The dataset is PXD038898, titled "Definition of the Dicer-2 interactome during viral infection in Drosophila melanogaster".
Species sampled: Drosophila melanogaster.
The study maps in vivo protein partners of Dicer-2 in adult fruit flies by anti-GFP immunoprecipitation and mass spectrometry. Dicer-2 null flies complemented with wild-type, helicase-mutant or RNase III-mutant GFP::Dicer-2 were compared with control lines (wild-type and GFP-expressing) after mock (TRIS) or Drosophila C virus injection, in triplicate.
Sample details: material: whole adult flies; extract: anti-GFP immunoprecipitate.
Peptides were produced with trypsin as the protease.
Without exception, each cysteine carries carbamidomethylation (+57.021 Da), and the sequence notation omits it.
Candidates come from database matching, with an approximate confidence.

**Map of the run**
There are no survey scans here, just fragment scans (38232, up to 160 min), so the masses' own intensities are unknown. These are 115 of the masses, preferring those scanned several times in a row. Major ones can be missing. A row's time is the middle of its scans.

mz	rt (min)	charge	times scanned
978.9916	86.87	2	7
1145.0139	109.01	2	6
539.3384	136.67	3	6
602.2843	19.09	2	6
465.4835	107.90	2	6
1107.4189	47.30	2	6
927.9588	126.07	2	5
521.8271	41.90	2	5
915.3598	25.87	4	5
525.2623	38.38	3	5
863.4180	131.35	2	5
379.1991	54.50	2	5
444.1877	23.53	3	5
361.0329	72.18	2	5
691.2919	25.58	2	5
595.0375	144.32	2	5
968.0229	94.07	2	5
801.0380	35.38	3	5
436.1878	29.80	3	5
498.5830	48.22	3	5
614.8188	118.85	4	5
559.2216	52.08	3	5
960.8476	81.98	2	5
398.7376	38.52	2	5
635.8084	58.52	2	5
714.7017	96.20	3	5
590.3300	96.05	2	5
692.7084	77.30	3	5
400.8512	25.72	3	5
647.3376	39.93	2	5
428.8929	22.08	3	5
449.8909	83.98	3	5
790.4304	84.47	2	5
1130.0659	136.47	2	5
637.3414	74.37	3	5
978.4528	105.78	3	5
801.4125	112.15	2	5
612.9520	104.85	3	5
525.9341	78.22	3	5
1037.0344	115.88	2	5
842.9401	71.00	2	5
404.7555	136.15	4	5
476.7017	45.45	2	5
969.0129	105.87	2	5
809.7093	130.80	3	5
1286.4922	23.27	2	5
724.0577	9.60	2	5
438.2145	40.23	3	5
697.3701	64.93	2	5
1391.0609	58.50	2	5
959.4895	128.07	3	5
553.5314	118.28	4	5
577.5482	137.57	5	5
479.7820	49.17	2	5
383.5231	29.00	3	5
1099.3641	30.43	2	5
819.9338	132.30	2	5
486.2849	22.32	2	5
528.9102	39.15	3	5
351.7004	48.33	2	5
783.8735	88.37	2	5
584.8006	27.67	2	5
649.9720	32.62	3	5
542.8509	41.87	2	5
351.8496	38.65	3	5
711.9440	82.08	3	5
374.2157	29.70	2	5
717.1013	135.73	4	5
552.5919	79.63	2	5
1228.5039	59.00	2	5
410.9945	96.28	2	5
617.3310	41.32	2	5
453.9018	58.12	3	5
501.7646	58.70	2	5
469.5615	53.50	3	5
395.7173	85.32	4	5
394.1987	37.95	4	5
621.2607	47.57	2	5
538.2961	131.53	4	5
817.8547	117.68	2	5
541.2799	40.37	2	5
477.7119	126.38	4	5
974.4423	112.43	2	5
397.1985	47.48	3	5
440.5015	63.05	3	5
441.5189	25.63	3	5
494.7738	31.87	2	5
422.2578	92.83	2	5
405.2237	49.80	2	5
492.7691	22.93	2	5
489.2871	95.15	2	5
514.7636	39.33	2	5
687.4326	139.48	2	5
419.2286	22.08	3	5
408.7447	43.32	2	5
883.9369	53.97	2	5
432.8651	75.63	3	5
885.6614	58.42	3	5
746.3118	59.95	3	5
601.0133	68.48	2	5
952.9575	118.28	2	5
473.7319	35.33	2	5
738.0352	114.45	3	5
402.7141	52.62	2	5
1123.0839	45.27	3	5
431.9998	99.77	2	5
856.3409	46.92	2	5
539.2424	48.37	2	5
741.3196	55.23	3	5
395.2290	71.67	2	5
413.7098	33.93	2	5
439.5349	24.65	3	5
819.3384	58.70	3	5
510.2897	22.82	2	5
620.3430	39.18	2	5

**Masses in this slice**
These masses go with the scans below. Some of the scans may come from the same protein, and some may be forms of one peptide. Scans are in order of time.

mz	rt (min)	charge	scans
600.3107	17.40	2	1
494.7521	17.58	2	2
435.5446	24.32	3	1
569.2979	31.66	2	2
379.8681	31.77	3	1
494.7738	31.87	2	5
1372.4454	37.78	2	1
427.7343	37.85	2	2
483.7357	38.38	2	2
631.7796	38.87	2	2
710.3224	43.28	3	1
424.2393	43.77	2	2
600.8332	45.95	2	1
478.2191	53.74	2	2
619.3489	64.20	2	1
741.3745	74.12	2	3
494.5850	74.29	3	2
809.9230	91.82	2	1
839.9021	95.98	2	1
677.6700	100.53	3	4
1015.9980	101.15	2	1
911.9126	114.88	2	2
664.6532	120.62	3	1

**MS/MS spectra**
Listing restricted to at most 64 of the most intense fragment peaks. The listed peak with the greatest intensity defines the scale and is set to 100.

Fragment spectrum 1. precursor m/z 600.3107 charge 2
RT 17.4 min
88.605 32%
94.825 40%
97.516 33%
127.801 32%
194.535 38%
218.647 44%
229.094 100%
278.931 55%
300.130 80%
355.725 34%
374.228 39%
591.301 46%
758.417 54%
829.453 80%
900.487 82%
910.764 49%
Match: NNAAATAADRPK (90%)
Source protein: U4/U6.U5 small nuclear ribonucleoprotein 27 kDa protein (ytr, Q8I7W6)
Fragment assignments: y7 = 758.42; y8 = 829.45; y9 = 900.49; b2 = 229.09; b3 = 300.13; precursor-H2O++ = 591.30

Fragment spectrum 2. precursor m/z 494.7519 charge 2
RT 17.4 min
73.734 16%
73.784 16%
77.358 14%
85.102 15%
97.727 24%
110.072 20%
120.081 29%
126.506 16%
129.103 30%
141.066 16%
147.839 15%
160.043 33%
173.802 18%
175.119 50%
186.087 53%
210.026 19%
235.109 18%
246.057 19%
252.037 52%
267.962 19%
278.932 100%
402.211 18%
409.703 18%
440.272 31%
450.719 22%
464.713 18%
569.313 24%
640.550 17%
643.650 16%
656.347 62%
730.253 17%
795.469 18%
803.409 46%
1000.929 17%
Match: ANFSEHKR (99%)
Source protein: Large ribosomal subunit protein eL6 (RpL6, Q9V9W3)
Fragment assignments: y1 = 175.12; y3 = 440.27; y4 = 569.31; y5 = 656.35; y6 = 803.41; y6++ = 402.21; b2 = 186.09; y7-NH3++ = 450.72; immonium H = 110.07; immonium F = 120.08

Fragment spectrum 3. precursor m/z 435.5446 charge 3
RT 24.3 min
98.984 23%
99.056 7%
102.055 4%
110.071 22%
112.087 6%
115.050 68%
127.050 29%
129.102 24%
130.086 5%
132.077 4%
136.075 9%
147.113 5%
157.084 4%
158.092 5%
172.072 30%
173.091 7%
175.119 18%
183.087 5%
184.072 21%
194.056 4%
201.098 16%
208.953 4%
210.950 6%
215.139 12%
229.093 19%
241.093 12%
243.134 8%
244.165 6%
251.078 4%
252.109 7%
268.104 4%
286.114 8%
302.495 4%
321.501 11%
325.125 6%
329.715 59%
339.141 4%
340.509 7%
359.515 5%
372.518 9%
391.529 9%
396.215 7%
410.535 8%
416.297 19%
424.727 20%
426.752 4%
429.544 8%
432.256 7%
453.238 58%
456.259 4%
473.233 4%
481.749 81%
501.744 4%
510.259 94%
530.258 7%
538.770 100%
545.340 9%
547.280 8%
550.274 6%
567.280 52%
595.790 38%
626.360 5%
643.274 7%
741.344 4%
Match: GGGGGGGGGGFGGGR(+28.03)GR (80%); or none of these (20%)
Source protein: rRNA 2'-O-methyltransferase fibrillarin (Fib, Q9W1V3), if the peptide is right
Fragment assignments: y1 = 175.12; y8++ = 396.22; y9++ = 424.73; y10++ = 453.24; y11++ = 481.75; y12++ = 510.26; y13++ = 538.77; y14++ = 567.28; y15++ = 595.79; b2 = 115.05; b3 = 172.07; b4 = 229.09; b5 = 286.11; y1-NH3 = 158.09; y11-NH3++ = 473.23; y12-NH3++ = 501.74; y13-NH3++ = 530.26; b5-H2O = 268.10; b6-H2O = 325.13; a4 = 201.10; precursor-H2O+++ = 429.54; immonium R-NH3 = 112.09

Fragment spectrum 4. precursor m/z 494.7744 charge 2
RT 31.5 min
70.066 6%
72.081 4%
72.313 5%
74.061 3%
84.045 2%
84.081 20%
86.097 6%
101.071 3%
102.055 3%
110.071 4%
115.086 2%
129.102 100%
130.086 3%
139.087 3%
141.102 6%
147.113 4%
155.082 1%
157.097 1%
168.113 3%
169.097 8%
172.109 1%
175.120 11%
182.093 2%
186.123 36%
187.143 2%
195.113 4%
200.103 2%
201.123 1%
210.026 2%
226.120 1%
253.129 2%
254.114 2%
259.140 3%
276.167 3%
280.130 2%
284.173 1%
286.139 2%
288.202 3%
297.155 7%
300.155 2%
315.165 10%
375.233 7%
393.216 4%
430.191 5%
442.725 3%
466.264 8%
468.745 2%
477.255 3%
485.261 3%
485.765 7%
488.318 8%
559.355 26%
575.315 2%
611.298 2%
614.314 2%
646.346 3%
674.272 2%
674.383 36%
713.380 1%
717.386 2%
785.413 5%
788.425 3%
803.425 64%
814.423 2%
Match: GKEDALVTR (99%)
Source protein: rRNA 2'-O-methyltransferase fibrillarin (Fib, Q9W1V3)
Fragment assignments: y1 = 175.12; y2 = 276.17; y3 = 375.23; y4 = 488.32; y5 = 559.36; y6 = 674.38; y7 = 803.43; y8++ = 466.26; b2 = 186.12; b3 = 315.17; b4 = 430.19; b6 = 614.31; b7 = 713.38; b8 = 814.42; y2-NH3 = 259.14; y7-H2O = 785.41; y7-H2O++ = 393.22; b2-H2O = 168.11; b2-NH3 = 169.10; b3-H2O = 297.16; precursor-H2O++ = 485.77; internal VT = 201.12; internal DAL = 300.16; immonium V = 72.08; immonium T = 74.06; immonium E-H2O = 84.05; immonium K-NH3 = 84.08; immonium L/I = 86.10; immonium E = 102.06

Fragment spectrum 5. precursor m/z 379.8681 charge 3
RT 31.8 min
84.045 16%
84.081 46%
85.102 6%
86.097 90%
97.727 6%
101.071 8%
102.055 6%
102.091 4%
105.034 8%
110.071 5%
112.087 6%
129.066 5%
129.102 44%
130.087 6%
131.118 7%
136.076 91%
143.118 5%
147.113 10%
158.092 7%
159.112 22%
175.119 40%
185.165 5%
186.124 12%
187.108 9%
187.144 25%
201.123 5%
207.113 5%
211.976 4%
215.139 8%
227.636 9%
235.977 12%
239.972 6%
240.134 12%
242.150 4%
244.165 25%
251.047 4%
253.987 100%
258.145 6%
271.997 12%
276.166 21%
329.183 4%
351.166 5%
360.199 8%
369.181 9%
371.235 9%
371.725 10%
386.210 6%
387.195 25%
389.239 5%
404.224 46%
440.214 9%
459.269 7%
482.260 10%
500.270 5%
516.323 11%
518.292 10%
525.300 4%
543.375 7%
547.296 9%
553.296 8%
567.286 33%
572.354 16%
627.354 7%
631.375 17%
Match: EKEIAYQTR (99%)
Source protein: BcDNA.LD23634 (BcDNA.LD23634, Q9V3Y5)
Fragment assignments: y1 = 175.12; y2 = 276.17; y3 = 404.22; y4 = 567.29; b2 = 258.15; b4 = 500.27; y1-NH3 = 158.09; y3-H2O = 386.21; b2-H2O = 240.13; b4-H2O = 482.26; b5-H2O = 553.30; a1 = 102.06; immonium E-H2O = 84.05; immonium K-NH3 = 84.08; immonium L/I = 86.10; immonium Q = 101.07; immonium R-NH3 = 112.09; immonium Y = 136.08

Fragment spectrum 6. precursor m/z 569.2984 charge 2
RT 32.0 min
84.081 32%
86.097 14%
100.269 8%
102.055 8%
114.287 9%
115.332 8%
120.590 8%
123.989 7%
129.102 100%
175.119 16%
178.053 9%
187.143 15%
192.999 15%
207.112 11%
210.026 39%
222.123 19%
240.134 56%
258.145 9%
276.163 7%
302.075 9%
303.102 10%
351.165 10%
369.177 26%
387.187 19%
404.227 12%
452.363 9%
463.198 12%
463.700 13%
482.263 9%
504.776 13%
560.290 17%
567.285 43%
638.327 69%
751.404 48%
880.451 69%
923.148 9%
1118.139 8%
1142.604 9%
Same neutral mass as scan 5, in a different charge state and at about the same time. The peaks in common include scan 5's b2, y1, y2, y3 and y4.
Match: EKEIAYQTR (99%)
Source protein: BcDNA.LD23634 (BcDNA.LD23634, Q9V3Y5)
Fragment assignments: y1 = 175.12; y2 = 276.16; y3 = 404.23; y4 = 567.29; y5 = 638.33; y6 = 751.40; y7 = 880.45; y8++ = 504.78; b2 = 258.15; b3 = 387.19; b2-H2O = 240.13; b3-H2O = 369.18; b4-H2O = 482.26; a1 = 102.06; precursor-H2O++ = 560.29; immonium K-NH3 = 84.08; immonium L/I = 86.10

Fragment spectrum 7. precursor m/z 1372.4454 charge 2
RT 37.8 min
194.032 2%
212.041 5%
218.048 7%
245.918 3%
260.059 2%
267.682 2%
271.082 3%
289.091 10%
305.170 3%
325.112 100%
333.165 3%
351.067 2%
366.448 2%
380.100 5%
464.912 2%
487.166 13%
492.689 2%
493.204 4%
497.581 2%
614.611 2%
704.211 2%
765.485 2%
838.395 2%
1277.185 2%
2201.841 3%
Match: unknown

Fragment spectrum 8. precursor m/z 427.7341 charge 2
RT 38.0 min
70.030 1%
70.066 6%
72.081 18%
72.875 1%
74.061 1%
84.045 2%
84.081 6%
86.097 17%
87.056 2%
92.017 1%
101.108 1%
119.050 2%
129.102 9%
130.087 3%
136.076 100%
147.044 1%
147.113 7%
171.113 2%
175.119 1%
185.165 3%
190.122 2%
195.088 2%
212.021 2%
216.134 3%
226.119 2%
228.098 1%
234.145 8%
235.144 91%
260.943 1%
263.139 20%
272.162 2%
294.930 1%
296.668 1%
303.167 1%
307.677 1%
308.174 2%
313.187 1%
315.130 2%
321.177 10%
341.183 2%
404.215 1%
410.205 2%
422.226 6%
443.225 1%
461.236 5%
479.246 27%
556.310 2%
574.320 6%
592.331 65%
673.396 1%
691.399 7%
Match: YVIGTSSK (99%)
Source protein: Large ribosomal subunit protein eL6 (RpL6, Q9V9W3)
Fragment assignments: y1 = 147.11; y2 = 234.15; y3 = 321.18; y4 = 422.23; y5 = 479.25; y6 = 592.33; y6++ = 296.67; y7 = 691.40; b2 = 263.14; y1-H2O = 129.10; y1-NH3 = 130.09; y2-H2O = 216.13; y3-H2O = 303.17; y4-H2O = 404.22; y5-H2O = 461.24; y6-H2O = 574.32; a2 = 235.14; internal IG = 171.11; internal IGT = 272.16; immonium V = 72.08; immonium T = 74.06; immonium K-NH3 = 84.08; immonium L/I = 86.10; immonium K = 101.11; immonium Y = 136.08

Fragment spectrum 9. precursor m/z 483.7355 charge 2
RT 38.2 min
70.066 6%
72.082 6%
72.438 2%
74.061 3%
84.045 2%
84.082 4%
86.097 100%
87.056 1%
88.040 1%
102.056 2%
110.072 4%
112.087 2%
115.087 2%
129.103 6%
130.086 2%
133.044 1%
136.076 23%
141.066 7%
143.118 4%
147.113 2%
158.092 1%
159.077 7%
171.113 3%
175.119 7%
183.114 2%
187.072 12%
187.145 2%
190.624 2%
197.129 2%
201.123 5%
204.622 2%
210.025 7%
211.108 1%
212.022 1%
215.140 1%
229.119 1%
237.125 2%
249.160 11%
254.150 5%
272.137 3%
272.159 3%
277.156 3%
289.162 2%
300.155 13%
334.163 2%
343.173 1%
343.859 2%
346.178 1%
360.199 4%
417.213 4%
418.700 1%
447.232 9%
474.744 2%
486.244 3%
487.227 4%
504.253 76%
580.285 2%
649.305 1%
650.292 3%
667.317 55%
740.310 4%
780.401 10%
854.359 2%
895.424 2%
Match: ADLYGSANR (99%)
Source protein: BcDNA.LD23634 (BcDNA.LD23634, Q9V3Y5)
Fragment assignments: y1 = 175.12; y2 = 289.16; y3 = 360.20; y4 = 447.23; y5 = 504.25; y6 = 667.32; y6++ = 334.16; y7 = 780.40; y8 = 895.42; b2 = 187.07; b3 = 300.16; y1-NH3 = 158.09; y2-NH3 = 272.14; y3-NH3 = 343.17; y5-H2O = 486.24; y5-NH3 = 487.23; y6-H2O = 649.31; y6-NH3 = 650.29; a2 = 159.08; a3 = 272.16; internal DL-CO = 201.12; internal DL = 229.12; internal LY-CO = 249.16; internal LY = 277.16; immonium L/I = 86.10; immonium N = 87.06; immonium D = 88.04; immonium R-NH3 = 112.09; immonium Y = 136.08

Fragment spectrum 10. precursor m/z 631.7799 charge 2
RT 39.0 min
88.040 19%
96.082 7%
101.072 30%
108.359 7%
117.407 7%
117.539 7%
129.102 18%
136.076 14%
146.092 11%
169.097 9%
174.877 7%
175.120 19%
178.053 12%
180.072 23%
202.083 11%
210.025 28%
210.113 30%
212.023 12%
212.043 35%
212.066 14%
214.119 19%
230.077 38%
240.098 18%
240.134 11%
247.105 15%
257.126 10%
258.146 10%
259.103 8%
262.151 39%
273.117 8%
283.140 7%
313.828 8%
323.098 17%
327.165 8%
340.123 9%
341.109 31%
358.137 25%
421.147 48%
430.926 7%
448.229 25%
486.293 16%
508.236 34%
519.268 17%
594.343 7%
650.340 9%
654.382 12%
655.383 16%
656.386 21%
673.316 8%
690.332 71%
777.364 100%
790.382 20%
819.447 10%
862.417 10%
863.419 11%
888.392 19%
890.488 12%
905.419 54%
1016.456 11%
Match: DNQQSGNAWSR (99%)
Source protein: Acinus, isoform A (Acn, Q9VJ12)
Fragment assignments: y1 = 175.12; y2 = 262.15; y3 = 448.23; y4 = 519.27; y6 = 690.33; y7 = 777.36; y8 = 905.42; b2 = 230.08; b3 = 358.14; y8-NH3 = 888.39; y9-NH3 = 1016.46; y9-H2O++ = 508.24; b2-H2O = 212.07; b3-H2O = 340.12; b3-NH3 = 341.11; a1 = 88.04; a2 = 202.08; internal QQ = 257.13; internal SGN = 259.10; immonium Q = 101.07

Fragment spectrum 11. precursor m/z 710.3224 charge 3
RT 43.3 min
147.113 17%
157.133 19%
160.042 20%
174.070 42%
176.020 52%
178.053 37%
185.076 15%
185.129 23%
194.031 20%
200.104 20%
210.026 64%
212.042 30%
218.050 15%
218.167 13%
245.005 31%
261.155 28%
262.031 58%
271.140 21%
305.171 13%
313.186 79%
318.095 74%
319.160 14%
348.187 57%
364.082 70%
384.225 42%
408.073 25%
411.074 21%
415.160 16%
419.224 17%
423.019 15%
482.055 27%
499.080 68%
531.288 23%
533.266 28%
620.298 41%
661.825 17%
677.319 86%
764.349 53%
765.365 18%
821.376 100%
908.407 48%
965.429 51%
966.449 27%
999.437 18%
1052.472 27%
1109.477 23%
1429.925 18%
Match: IAQAFGGGSSGSGSGSGSGSNASGGK (99%)
Source protein: BcDNA.LD23634 (BcDNA.LD23634, Q9V3Y5)
Fragment assignments: y1 = 147.11; y3 = 261.16; y4 = 348.19; y5 = 419.22; y6 = 533.27; y7 = 620.30; y8 = 677.32; y9 = 764.35; y10 = 821.38; y11 = 908.41; y12 = 965.43; y13 = 1052.47; y14 = 1109.48; b2 = 185.13; b3 = 313.19; b4 = 384.23; b5 = 531.29; y25-H2O++ = 999.44; a2 = 157.13; internal AQ = 200.10; internal AQA = 271.14

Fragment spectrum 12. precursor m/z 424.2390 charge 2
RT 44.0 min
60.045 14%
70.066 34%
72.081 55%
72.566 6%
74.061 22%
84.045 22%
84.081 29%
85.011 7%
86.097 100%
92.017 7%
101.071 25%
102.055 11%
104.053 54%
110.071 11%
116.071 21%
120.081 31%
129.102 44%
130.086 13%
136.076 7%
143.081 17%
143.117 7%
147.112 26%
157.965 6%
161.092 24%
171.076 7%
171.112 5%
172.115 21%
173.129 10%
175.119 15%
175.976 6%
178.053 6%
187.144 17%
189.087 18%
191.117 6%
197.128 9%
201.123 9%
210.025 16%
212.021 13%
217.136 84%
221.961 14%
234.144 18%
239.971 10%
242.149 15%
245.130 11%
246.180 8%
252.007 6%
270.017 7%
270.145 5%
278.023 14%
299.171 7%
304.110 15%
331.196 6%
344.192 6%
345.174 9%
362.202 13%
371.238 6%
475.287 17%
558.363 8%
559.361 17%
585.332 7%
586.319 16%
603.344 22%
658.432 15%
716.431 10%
Match: MLQIQSK (99%)
Source protein: Purine-rich binding protein-alpha, isoform B (Pur-alpha, Q9V4D9)
Fragment assignments: y1 = 147.11; y2 = 234.14; y3 = 362.20; y4 = 475.29; y5 = 603.34; y6 = 716.43; b2 = 245.13; y1-H2O = 129.10; y1-NH3 = 130.09; y3-H2O = 344.19; y3-NH3 = 345.17; y5-H2O = 585.33; y5-NH3 = 586.32; a2 = 217.14; immonium S = 60.05; immonium Q-NH3 = 84.05; immonium K-NH3 = 84.08; immonium L/I = 86.10; immonium Q = 101.07; immonium M = 104.05

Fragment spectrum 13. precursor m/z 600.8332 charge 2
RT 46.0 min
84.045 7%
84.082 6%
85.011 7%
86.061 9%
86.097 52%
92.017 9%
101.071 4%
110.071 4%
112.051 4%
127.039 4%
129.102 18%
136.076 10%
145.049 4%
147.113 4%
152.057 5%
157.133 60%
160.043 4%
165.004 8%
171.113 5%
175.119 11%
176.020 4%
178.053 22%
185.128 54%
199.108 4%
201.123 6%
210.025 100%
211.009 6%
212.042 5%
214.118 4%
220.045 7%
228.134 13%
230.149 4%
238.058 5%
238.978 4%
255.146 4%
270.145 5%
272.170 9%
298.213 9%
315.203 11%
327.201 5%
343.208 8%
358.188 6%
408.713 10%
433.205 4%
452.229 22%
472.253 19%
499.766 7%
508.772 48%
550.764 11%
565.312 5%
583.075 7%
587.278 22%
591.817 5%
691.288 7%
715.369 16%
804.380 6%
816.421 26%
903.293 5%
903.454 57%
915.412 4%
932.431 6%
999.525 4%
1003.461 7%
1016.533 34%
Match: AILSTKDEAPR (99%)
Source protein: Acinus, isoform A (Acn, Q9VJ12)
Fragment assignments: y1 = 175.12; y2 = 272.17; y3 = 343.21; y4 = 472.25; y5 = 587.28; y6 = 715.37; y6++ = 358.19; y7 = 816.42; y7++ = 408.71; y8 = 903.45; y8++ = 452.23; y9 = 1016.53; y9++ = 508.77; y10++ = 565.31; b2 = 185.13; b3 = 298.21; y2-NH3 = 255.15; y9-H2O++ = 499.77; a2 = 157.13; internal LS = 201.12; internal TK = 230.15; immonium E-H2O = 84.05; immonium K-NH3 = 84.08; immonium L/I = 86.10

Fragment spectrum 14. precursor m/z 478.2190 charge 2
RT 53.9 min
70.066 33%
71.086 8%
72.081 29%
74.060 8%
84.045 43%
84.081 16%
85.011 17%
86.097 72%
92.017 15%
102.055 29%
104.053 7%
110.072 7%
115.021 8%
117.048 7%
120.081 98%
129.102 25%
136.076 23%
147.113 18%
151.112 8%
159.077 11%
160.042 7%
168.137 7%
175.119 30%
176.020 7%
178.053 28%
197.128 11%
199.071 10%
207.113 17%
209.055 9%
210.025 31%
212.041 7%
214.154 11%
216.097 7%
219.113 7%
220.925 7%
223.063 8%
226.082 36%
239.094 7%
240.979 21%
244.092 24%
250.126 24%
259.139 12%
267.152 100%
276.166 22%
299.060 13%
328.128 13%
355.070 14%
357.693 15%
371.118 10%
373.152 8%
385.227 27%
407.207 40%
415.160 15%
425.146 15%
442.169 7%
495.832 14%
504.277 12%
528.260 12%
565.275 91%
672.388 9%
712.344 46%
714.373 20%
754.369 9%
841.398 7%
Match: ENFSAMTR (99%)
Source protein: Malate dehydrogenase (Mdh1, Q8MQS7)
Fragment assignments: y1 = 175.12; y2 = 276.17; y3 = 407.21; y5 = 565.28; y6 = 712.34; b2 = 244.09; y2-NH3 = 259.14; b2-H2O = 226.08; b3-H2O = 373.15; a1 = 102.06; a2 = 216.10; immonium T = 74.06; immonium E-H2O = 84.05; immonium M = 104.05; immonium F = 120.08

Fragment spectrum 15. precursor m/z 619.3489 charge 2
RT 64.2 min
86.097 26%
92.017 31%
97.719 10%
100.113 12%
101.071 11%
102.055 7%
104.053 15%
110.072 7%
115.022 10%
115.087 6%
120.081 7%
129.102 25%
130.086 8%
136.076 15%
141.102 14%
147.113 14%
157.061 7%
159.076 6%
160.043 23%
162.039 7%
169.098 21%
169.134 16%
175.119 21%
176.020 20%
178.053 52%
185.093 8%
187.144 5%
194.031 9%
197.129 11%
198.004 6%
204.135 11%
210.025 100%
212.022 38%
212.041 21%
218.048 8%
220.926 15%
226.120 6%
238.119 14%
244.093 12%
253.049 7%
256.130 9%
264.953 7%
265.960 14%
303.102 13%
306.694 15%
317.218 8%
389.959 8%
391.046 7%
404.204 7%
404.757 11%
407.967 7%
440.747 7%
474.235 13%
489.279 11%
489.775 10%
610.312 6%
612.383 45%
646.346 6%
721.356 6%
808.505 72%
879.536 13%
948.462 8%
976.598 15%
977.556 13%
Match: SSSPAPVPVAVAR (90%)
Source protein: Acinus, isoform A (Acn, Q9VJ12)
Fragment assignments: y1 = 175.12; y6 = 612.38; y6++ = 306.69; y8 = 808.51; y8++ = 404.76; y9 = 879.54; y10 = 976.60; b2-H2O = 157.06; b3-H2O = 244.09; internal SPA-H2O = 238.12; internal SPA = 256.13

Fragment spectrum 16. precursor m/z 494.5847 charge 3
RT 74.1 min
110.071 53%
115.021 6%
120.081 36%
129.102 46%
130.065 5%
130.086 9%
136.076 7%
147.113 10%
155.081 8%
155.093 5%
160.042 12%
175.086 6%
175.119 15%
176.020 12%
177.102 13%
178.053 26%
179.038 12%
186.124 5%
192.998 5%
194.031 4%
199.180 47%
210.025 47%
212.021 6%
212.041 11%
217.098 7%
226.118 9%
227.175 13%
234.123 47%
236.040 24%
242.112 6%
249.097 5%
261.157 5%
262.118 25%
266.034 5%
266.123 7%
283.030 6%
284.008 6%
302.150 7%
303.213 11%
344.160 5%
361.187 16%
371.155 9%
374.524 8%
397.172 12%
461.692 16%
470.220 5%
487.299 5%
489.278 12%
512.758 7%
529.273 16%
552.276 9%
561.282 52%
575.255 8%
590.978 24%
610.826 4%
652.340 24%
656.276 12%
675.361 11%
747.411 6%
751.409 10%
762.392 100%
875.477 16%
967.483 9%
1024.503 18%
Match: NFVPGSEVYGEKR (99%)
Source protein: rRNA 2'-O-methyltransferase fibrillarin (Fib, Q9W1V3)
Fragment assignments: y1 = 175.12; y2 = 303.21; y4 = 489.28; y5 = 652.34; y6 = 751.41; y8 = 967.48; y9 = 1024.50; y9++ = 512.76; y10++ = 561.28; y10+++ = 374.52; b2 = 262.12; b3 = 361.19; y10-H2O++ = 552.28; b3-NH3 = 344.16; a2 = 234.12; internal PGS = 242.11; internal PGSE = 371.16; immonium F = 120.08; immonium Y = 136.08

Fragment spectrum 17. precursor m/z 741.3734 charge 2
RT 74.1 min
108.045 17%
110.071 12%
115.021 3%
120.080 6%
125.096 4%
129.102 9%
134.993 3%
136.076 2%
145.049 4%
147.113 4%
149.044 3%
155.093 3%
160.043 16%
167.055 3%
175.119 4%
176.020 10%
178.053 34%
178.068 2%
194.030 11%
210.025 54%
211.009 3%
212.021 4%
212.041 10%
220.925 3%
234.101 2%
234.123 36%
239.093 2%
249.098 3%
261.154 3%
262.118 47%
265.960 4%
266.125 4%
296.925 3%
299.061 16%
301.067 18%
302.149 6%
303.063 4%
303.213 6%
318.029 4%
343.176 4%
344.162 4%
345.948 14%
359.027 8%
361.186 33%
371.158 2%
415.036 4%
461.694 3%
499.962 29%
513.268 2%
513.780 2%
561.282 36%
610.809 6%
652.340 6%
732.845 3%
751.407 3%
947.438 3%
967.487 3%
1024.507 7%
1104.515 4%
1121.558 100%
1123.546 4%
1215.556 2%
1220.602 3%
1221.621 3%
Same neutral mass as scan 16, in a different charge state and at about the same time. The peaks in common include scan 16's b3, y1, y2, y5, y6, y8, y9 and y10++.
Match: NFVPGSEVYGEKR (99%)
Source protein: rRNA 2'-O-methyltransferase fibrillarin (Fib, Q9W1V3)
Fragment assignments: y1 = 175.12; y2 = 303.21; y5 = 652.34; y6 = 751.41; y8 = 967.49; y9 = 1024.51; y10 = 1121.56; y10++ = 561.28; b2 = 262.12; b3 = 361.19; b3-H2O = 343.18; b3-NH3 = 344.16; a2 = 234.12; internal PGSE = 371.16; immonium F = 120.08; immonium Y = 136.08

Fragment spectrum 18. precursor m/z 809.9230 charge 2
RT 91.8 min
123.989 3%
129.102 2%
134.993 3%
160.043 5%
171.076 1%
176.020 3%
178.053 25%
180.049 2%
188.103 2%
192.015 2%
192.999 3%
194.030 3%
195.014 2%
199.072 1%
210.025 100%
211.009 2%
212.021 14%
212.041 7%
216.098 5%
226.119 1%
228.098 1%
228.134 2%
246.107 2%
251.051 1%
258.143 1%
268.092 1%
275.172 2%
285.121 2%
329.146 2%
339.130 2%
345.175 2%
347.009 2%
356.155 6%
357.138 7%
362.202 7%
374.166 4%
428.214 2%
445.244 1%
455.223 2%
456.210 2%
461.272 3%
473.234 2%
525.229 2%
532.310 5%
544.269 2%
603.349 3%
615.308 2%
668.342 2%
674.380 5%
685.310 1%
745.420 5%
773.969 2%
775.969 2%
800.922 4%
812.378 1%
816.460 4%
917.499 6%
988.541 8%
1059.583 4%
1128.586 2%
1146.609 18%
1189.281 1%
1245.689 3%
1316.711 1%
Match: QSSAVSAATAAAAAVSQK (99%)
Source protein: BcDNA.LD23634 (BcDNA.LD23634, Q9V3Y5)
Fragment assignments: y2 = 275.17; y3 = 362.20; y4 = 461.27; y5 = 532.31; y6 = 603.35; y7 = 674.38; y8 = 745.42; y9 = 816.46; y10 = 917.50; y11 = 988.54; y12 = 1059.58; y13 = 1146.61; y14 = 1245.69; y15 = 1316.71; b2 = 216.10; b4 = 374.17; b5 = 473.23; y1-H2O = 129.10; y2-NH3 = 258.14; y3-NH3 = 345.18; y13-H2O = 1128.59; b2-NH3 = 199.07; b3-H2O = 285.12; b4-H2O = 356.16; b4-NH3 = 357.14; b5-H2O = 455.22; b5-NH3 = 456.21; b8-NH3 = 685.31; a2 = 188.10; a5 = 445.24; precursor-H2O++ = 800.92; internal SSA-H2O = 228.10; internal SSA = 246.11

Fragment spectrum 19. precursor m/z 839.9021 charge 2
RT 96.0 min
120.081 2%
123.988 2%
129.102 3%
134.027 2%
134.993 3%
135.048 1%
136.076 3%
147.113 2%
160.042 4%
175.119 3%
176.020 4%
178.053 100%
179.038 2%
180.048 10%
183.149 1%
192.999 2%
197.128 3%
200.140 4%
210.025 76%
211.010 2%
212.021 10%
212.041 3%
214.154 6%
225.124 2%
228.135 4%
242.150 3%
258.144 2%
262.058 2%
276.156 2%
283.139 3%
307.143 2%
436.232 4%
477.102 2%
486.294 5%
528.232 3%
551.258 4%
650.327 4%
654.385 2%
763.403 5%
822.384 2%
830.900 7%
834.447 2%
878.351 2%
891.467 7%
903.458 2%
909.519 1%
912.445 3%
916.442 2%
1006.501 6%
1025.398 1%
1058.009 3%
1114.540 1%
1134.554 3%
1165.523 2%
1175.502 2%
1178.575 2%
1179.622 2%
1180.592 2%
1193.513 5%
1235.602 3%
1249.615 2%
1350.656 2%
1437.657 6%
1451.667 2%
Match: QLSDTQDGALVDNFR (99%)
Source protein: Carbonic anhydrase (CG6074-RA, H1UU99)
Fragment assignments: y1 = 175.12; y3 = 436.23; y4 = 551.26; y5 = 650.33; y6 = 763.40; y7 = 834.45; y8 = 891.47; y9 = 1006.50; y10 = 1134.55; y11 = 1235.60; y13 = 1437.66; b2 = 242.15; b2-NH3 = 225.12; b5-NH3 = 528.23; a2 = 214.15; precursor-H2O++ = 830.90; immonium F = 120.08

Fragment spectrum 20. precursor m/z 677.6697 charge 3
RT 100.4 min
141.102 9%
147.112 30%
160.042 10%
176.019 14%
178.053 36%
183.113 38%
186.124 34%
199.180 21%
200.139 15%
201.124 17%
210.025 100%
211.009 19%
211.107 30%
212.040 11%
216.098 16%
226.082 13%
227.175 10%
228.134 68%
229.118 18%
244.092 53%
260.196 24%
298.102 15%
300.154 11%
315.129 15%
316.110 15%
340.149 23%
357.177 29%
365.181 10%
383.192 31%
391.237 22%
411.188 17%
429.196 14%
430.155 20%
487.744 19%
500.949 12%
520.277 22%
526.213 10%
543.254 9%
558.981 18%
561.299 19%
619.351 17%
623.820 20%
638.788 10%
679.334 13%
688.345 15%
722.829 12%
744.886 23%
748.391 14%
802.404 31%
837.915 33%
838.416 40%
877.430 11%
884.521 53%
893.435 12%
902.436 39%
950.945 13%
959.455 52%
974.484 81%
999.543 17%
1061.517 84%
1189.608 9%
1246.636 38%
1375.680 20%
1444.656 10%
Match: INEADLEGKSPEEVEMLK (99%)
Source protein: U4/U6.U5 small nuclear ribonucleoprotein 27 kDa protein (ytr, Q8I7W6)
Fragment assignments: y1 = 147.11; y2 = 260.20; y3 = 391.24; y4 = 520.28; y5 = 619.35; y6 = 748.39; y7 = 877.43; y8 = 974.48; y8++ = 487.74; y9 = 1061.52; y10 = 1189.61; y11 = 1246.64; y11++ = 623.82; y12 = 1375.68; y12++ = 688.35; y13++ = 744.89; y14++ = 802.40; y15++ = 837.92; y16++ = 902.44; y17++ = 959.46; b2 = 228.13; b3 = 357.18; y12-H2O++ = 679.33; y16-H2O++ = 893.44; y17-NH3++ = 950.95; b2-NH3 = 211.11; b3-NH3 = 340.15; b4-NH3 = 411.19; b5-NH3 = 526.21; a2 = 200.14; internal GK = 186.12; internal DL-CO = 201.12; internal NE-CO = 216.10; internal NE-H2O = 226.08; internal DL = 229.12; internal NE = 244.09; internal ADL = 300.15; internal NEA = 315.13; internal EADL = 429.20; internal NEAD = 430.16; y15++ iso1 = 838.42

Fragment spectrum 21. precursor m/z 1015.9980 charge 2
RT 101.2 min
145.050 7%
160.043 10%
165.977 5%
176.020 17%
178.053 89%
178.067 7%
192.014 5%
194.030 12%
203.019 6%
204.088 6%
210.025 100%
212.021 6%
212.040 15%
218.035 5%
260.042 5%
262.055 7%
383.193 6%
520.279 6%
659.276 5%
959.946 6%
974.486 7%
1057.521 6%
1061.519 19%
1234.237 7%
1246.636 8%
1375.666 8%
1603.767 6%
The same neutral mass as scan 20, in a different charge state. Shared peaks include that scan's y4, y8, y9, y11 and y12.
Match: INEADLEGKSPEEVEMLK (90%)
Source protein: U4/U6.U5 small nuclear ribonucleoprotein 27 kDa protein (ytr, Q8I7W6)
Fragment assignments: y4 = 520.28; y8 = 974.49; y9 = 1061.52; y11 = 1246.64; y12 = 1375.67; y14 = 1603.77; b10 = 1057.52

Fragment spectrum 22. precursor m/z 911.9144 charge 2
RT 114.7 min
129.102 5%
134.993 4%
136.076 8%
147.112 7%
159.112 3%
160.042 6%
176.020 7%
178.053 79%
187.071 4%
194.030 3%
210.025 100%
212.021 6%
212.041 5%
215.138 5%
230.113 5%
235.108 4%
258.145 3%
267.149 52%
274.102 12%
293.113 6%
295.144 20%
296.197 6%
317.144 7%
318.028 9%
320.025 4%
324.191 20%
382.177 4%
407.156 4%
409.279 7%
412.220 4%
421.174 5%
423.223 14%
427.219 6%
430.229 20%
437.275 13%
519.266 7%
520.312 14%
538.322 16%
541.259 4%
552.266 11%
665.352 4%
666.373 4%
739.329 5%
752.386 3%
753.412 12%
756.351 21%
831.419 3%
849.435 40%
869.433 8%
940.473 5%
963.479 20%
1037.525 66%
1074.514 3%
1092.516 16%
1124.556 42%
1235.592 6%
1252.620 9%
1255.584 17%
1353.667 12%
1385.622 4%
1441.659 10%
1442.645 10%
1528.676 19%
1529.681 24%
Match: FFSGEYENPSLEFEK (99%)
Source protein: BcDNA.LD23634 (BcDNA.LD23634, Q9V3Y5)
Fragment assignments: y1 = 147.11; y3 = 423.22; y4 = 552.27; y5 = 665.35; y6 = 752.39; y7 = 849.44; y8 = 963.48; y9 = 1092.52; y10 = 1255.58; y12 = 1441.66; y13 = 1528.68; b2 = 295.14; b3 = 382.18; y1-H2O = 129.10; y2-H2O = 258.15; y7-H2O = 831.42; y9-H2O = 1074.51; a2 = 267.15; internal SGE = 274.10; internal YEN = 407.16; internal NPSL = 412.22; internal FSGE = 421.17; internal PSLE = 427.22; immonium Y = 136.08; y13 iso1 = 1529.68

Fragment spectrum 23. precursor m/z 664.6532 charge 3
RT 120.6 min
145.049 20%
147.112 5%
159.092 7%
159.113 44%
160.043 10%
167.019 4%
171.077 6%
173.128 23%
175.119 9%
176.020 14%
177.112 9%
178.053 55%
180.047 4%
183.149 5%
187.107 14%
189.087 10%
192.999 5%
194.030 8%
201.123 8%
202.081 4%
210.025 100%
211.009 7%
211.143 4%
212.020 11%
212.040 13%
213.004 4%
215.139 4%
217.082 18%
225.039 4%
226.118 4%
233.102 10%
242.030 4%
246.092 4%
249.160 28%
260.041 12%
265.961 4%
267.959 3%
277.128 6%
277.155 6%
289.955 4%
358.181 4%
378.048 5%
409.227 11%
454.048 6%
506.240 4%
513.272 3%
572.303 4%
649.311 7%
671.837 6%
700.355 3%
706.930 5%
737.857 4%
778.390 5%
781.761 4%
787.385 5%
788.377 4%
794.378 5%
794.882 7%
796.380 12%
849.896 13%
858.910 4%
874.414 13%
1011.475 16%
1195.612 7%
Match: YLQNMFALHSSQYPHR (99%)
Source protein: Large ribosomal subunit protein eL6 (RpL6, Q9V9W3)
Fragment assignments: y1 = 175.12; y3 = 409.23; y5 = 700.36; y6 = 787.39; y7 = 874.41; y8 = 1011.48; y8++ = 506.24; y10 = 1195.61; y11++ = 671.84; y13++ = 794.38; b2 = 277.16; y14-NH3++ = 849.90; a2 = 249.16; y13++ iso1 = 794.88

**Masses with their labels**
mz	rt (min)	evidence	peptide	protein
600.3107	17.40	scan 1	NNAAATAADRPK	ytr
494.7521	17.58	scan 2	ANFSEHKR	RpL6
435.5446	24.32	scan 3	GGGGGGGGGGFGGGR(+28.03)GR (uncertain)	Fib, if the peptide is right
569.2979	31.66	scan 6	EKEIAYQTR	BcDNA.LD23634 (Q9V3Y5)
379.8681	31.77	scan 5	EKEIAYQTR	BcDNA.LD23634 (Q9V3Y5)
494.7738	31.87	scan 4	GKEDALVTR	Fib
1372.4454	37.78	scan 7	unlabelled	-
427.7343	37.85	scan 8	YVIGTSSK	RpL6
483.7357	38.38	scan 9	ADLYGSANR	BcDNA.LD23634 (Q9V3Y5)
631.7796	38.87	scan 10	DNQQSGNAWSR	Acn
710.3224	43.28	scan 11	IAQAFGGGSSGSGSGSGSGSNASGGK	BcDNA.LD23634 (Q9V3Y5)
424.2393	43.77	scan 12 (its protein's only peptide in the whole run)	MLQIQSK	Pur-alpha (rests on one peptide)
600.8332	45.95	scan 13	AILSTKDEAPR	Acn
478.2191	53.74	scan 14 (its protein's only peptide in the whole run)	ENFSAMTR	Mdh1 (rests on one peptide)
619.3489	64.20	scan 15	SSSPAPVPVAVAR	Acn
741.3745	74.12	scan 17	NFVPGSEVYGEKR	Fib
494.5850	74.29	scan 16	NFVPGSEVYGEKR	Fib
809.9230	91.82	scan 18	QSSAVSAATAAAAAVSQK	BcDNA.LD23634 (Q9V3Y5)
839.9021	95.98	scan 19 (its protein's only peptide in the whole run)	QLSDTQDGALVDNFR	Carbonic anhydrase (H1UU99) (rests on one peptide)
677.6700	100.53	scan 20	INEADLEGKSPEEVEMLK	ytr
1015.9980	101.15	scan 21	INEADLEGKSPEEVEMLK	ytr
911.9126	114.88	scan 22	FFSGEYENPSLEFEK	BcDNA.LD23634 (Q9V3Y5)
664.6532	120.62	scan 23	YLQNMFALHSSQYPHR	RpL6

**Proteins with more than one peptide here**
- Scans 1, 20 and 21: 2 peptides of U4/U6.U5 small nuclear ribonucleoprotein 27 kDa protein (ytr, Q8I7W6). These scans cover residues 116-145 of its 194 residues.
- Scans 2, 8 and 23: 3 peptides of Large ribosomal subunit protein eL6 (RpL6, Q9V9W3). These scans cover residues 101-108, 163-170 and 244-259 of its 262 residues.
- Scans 4, 16 and 17: 2 peptides of rRNA 2'-O-methyltransferase fibrillarin (Fib, Q9W1V3). These scans cover residues 126-147 of its 344 residues. Scan 3 may belong here too.
- Scans 5, 6, 9, 11, 18 and 22: 5 peptides of BcDNA.LD23634 (BcDNA.LD23634, Q9V3Y5). These scans cover residues 186-194, 451-459, 549-563 and 792-835 of its 998 residues.
- Scans 10, 13 and 15: 3 peptides of Acinus, isoform A (Acn, Q9VJ12). These scans cover residues 10-22, 529-539 and 547-557 of its 739 residues.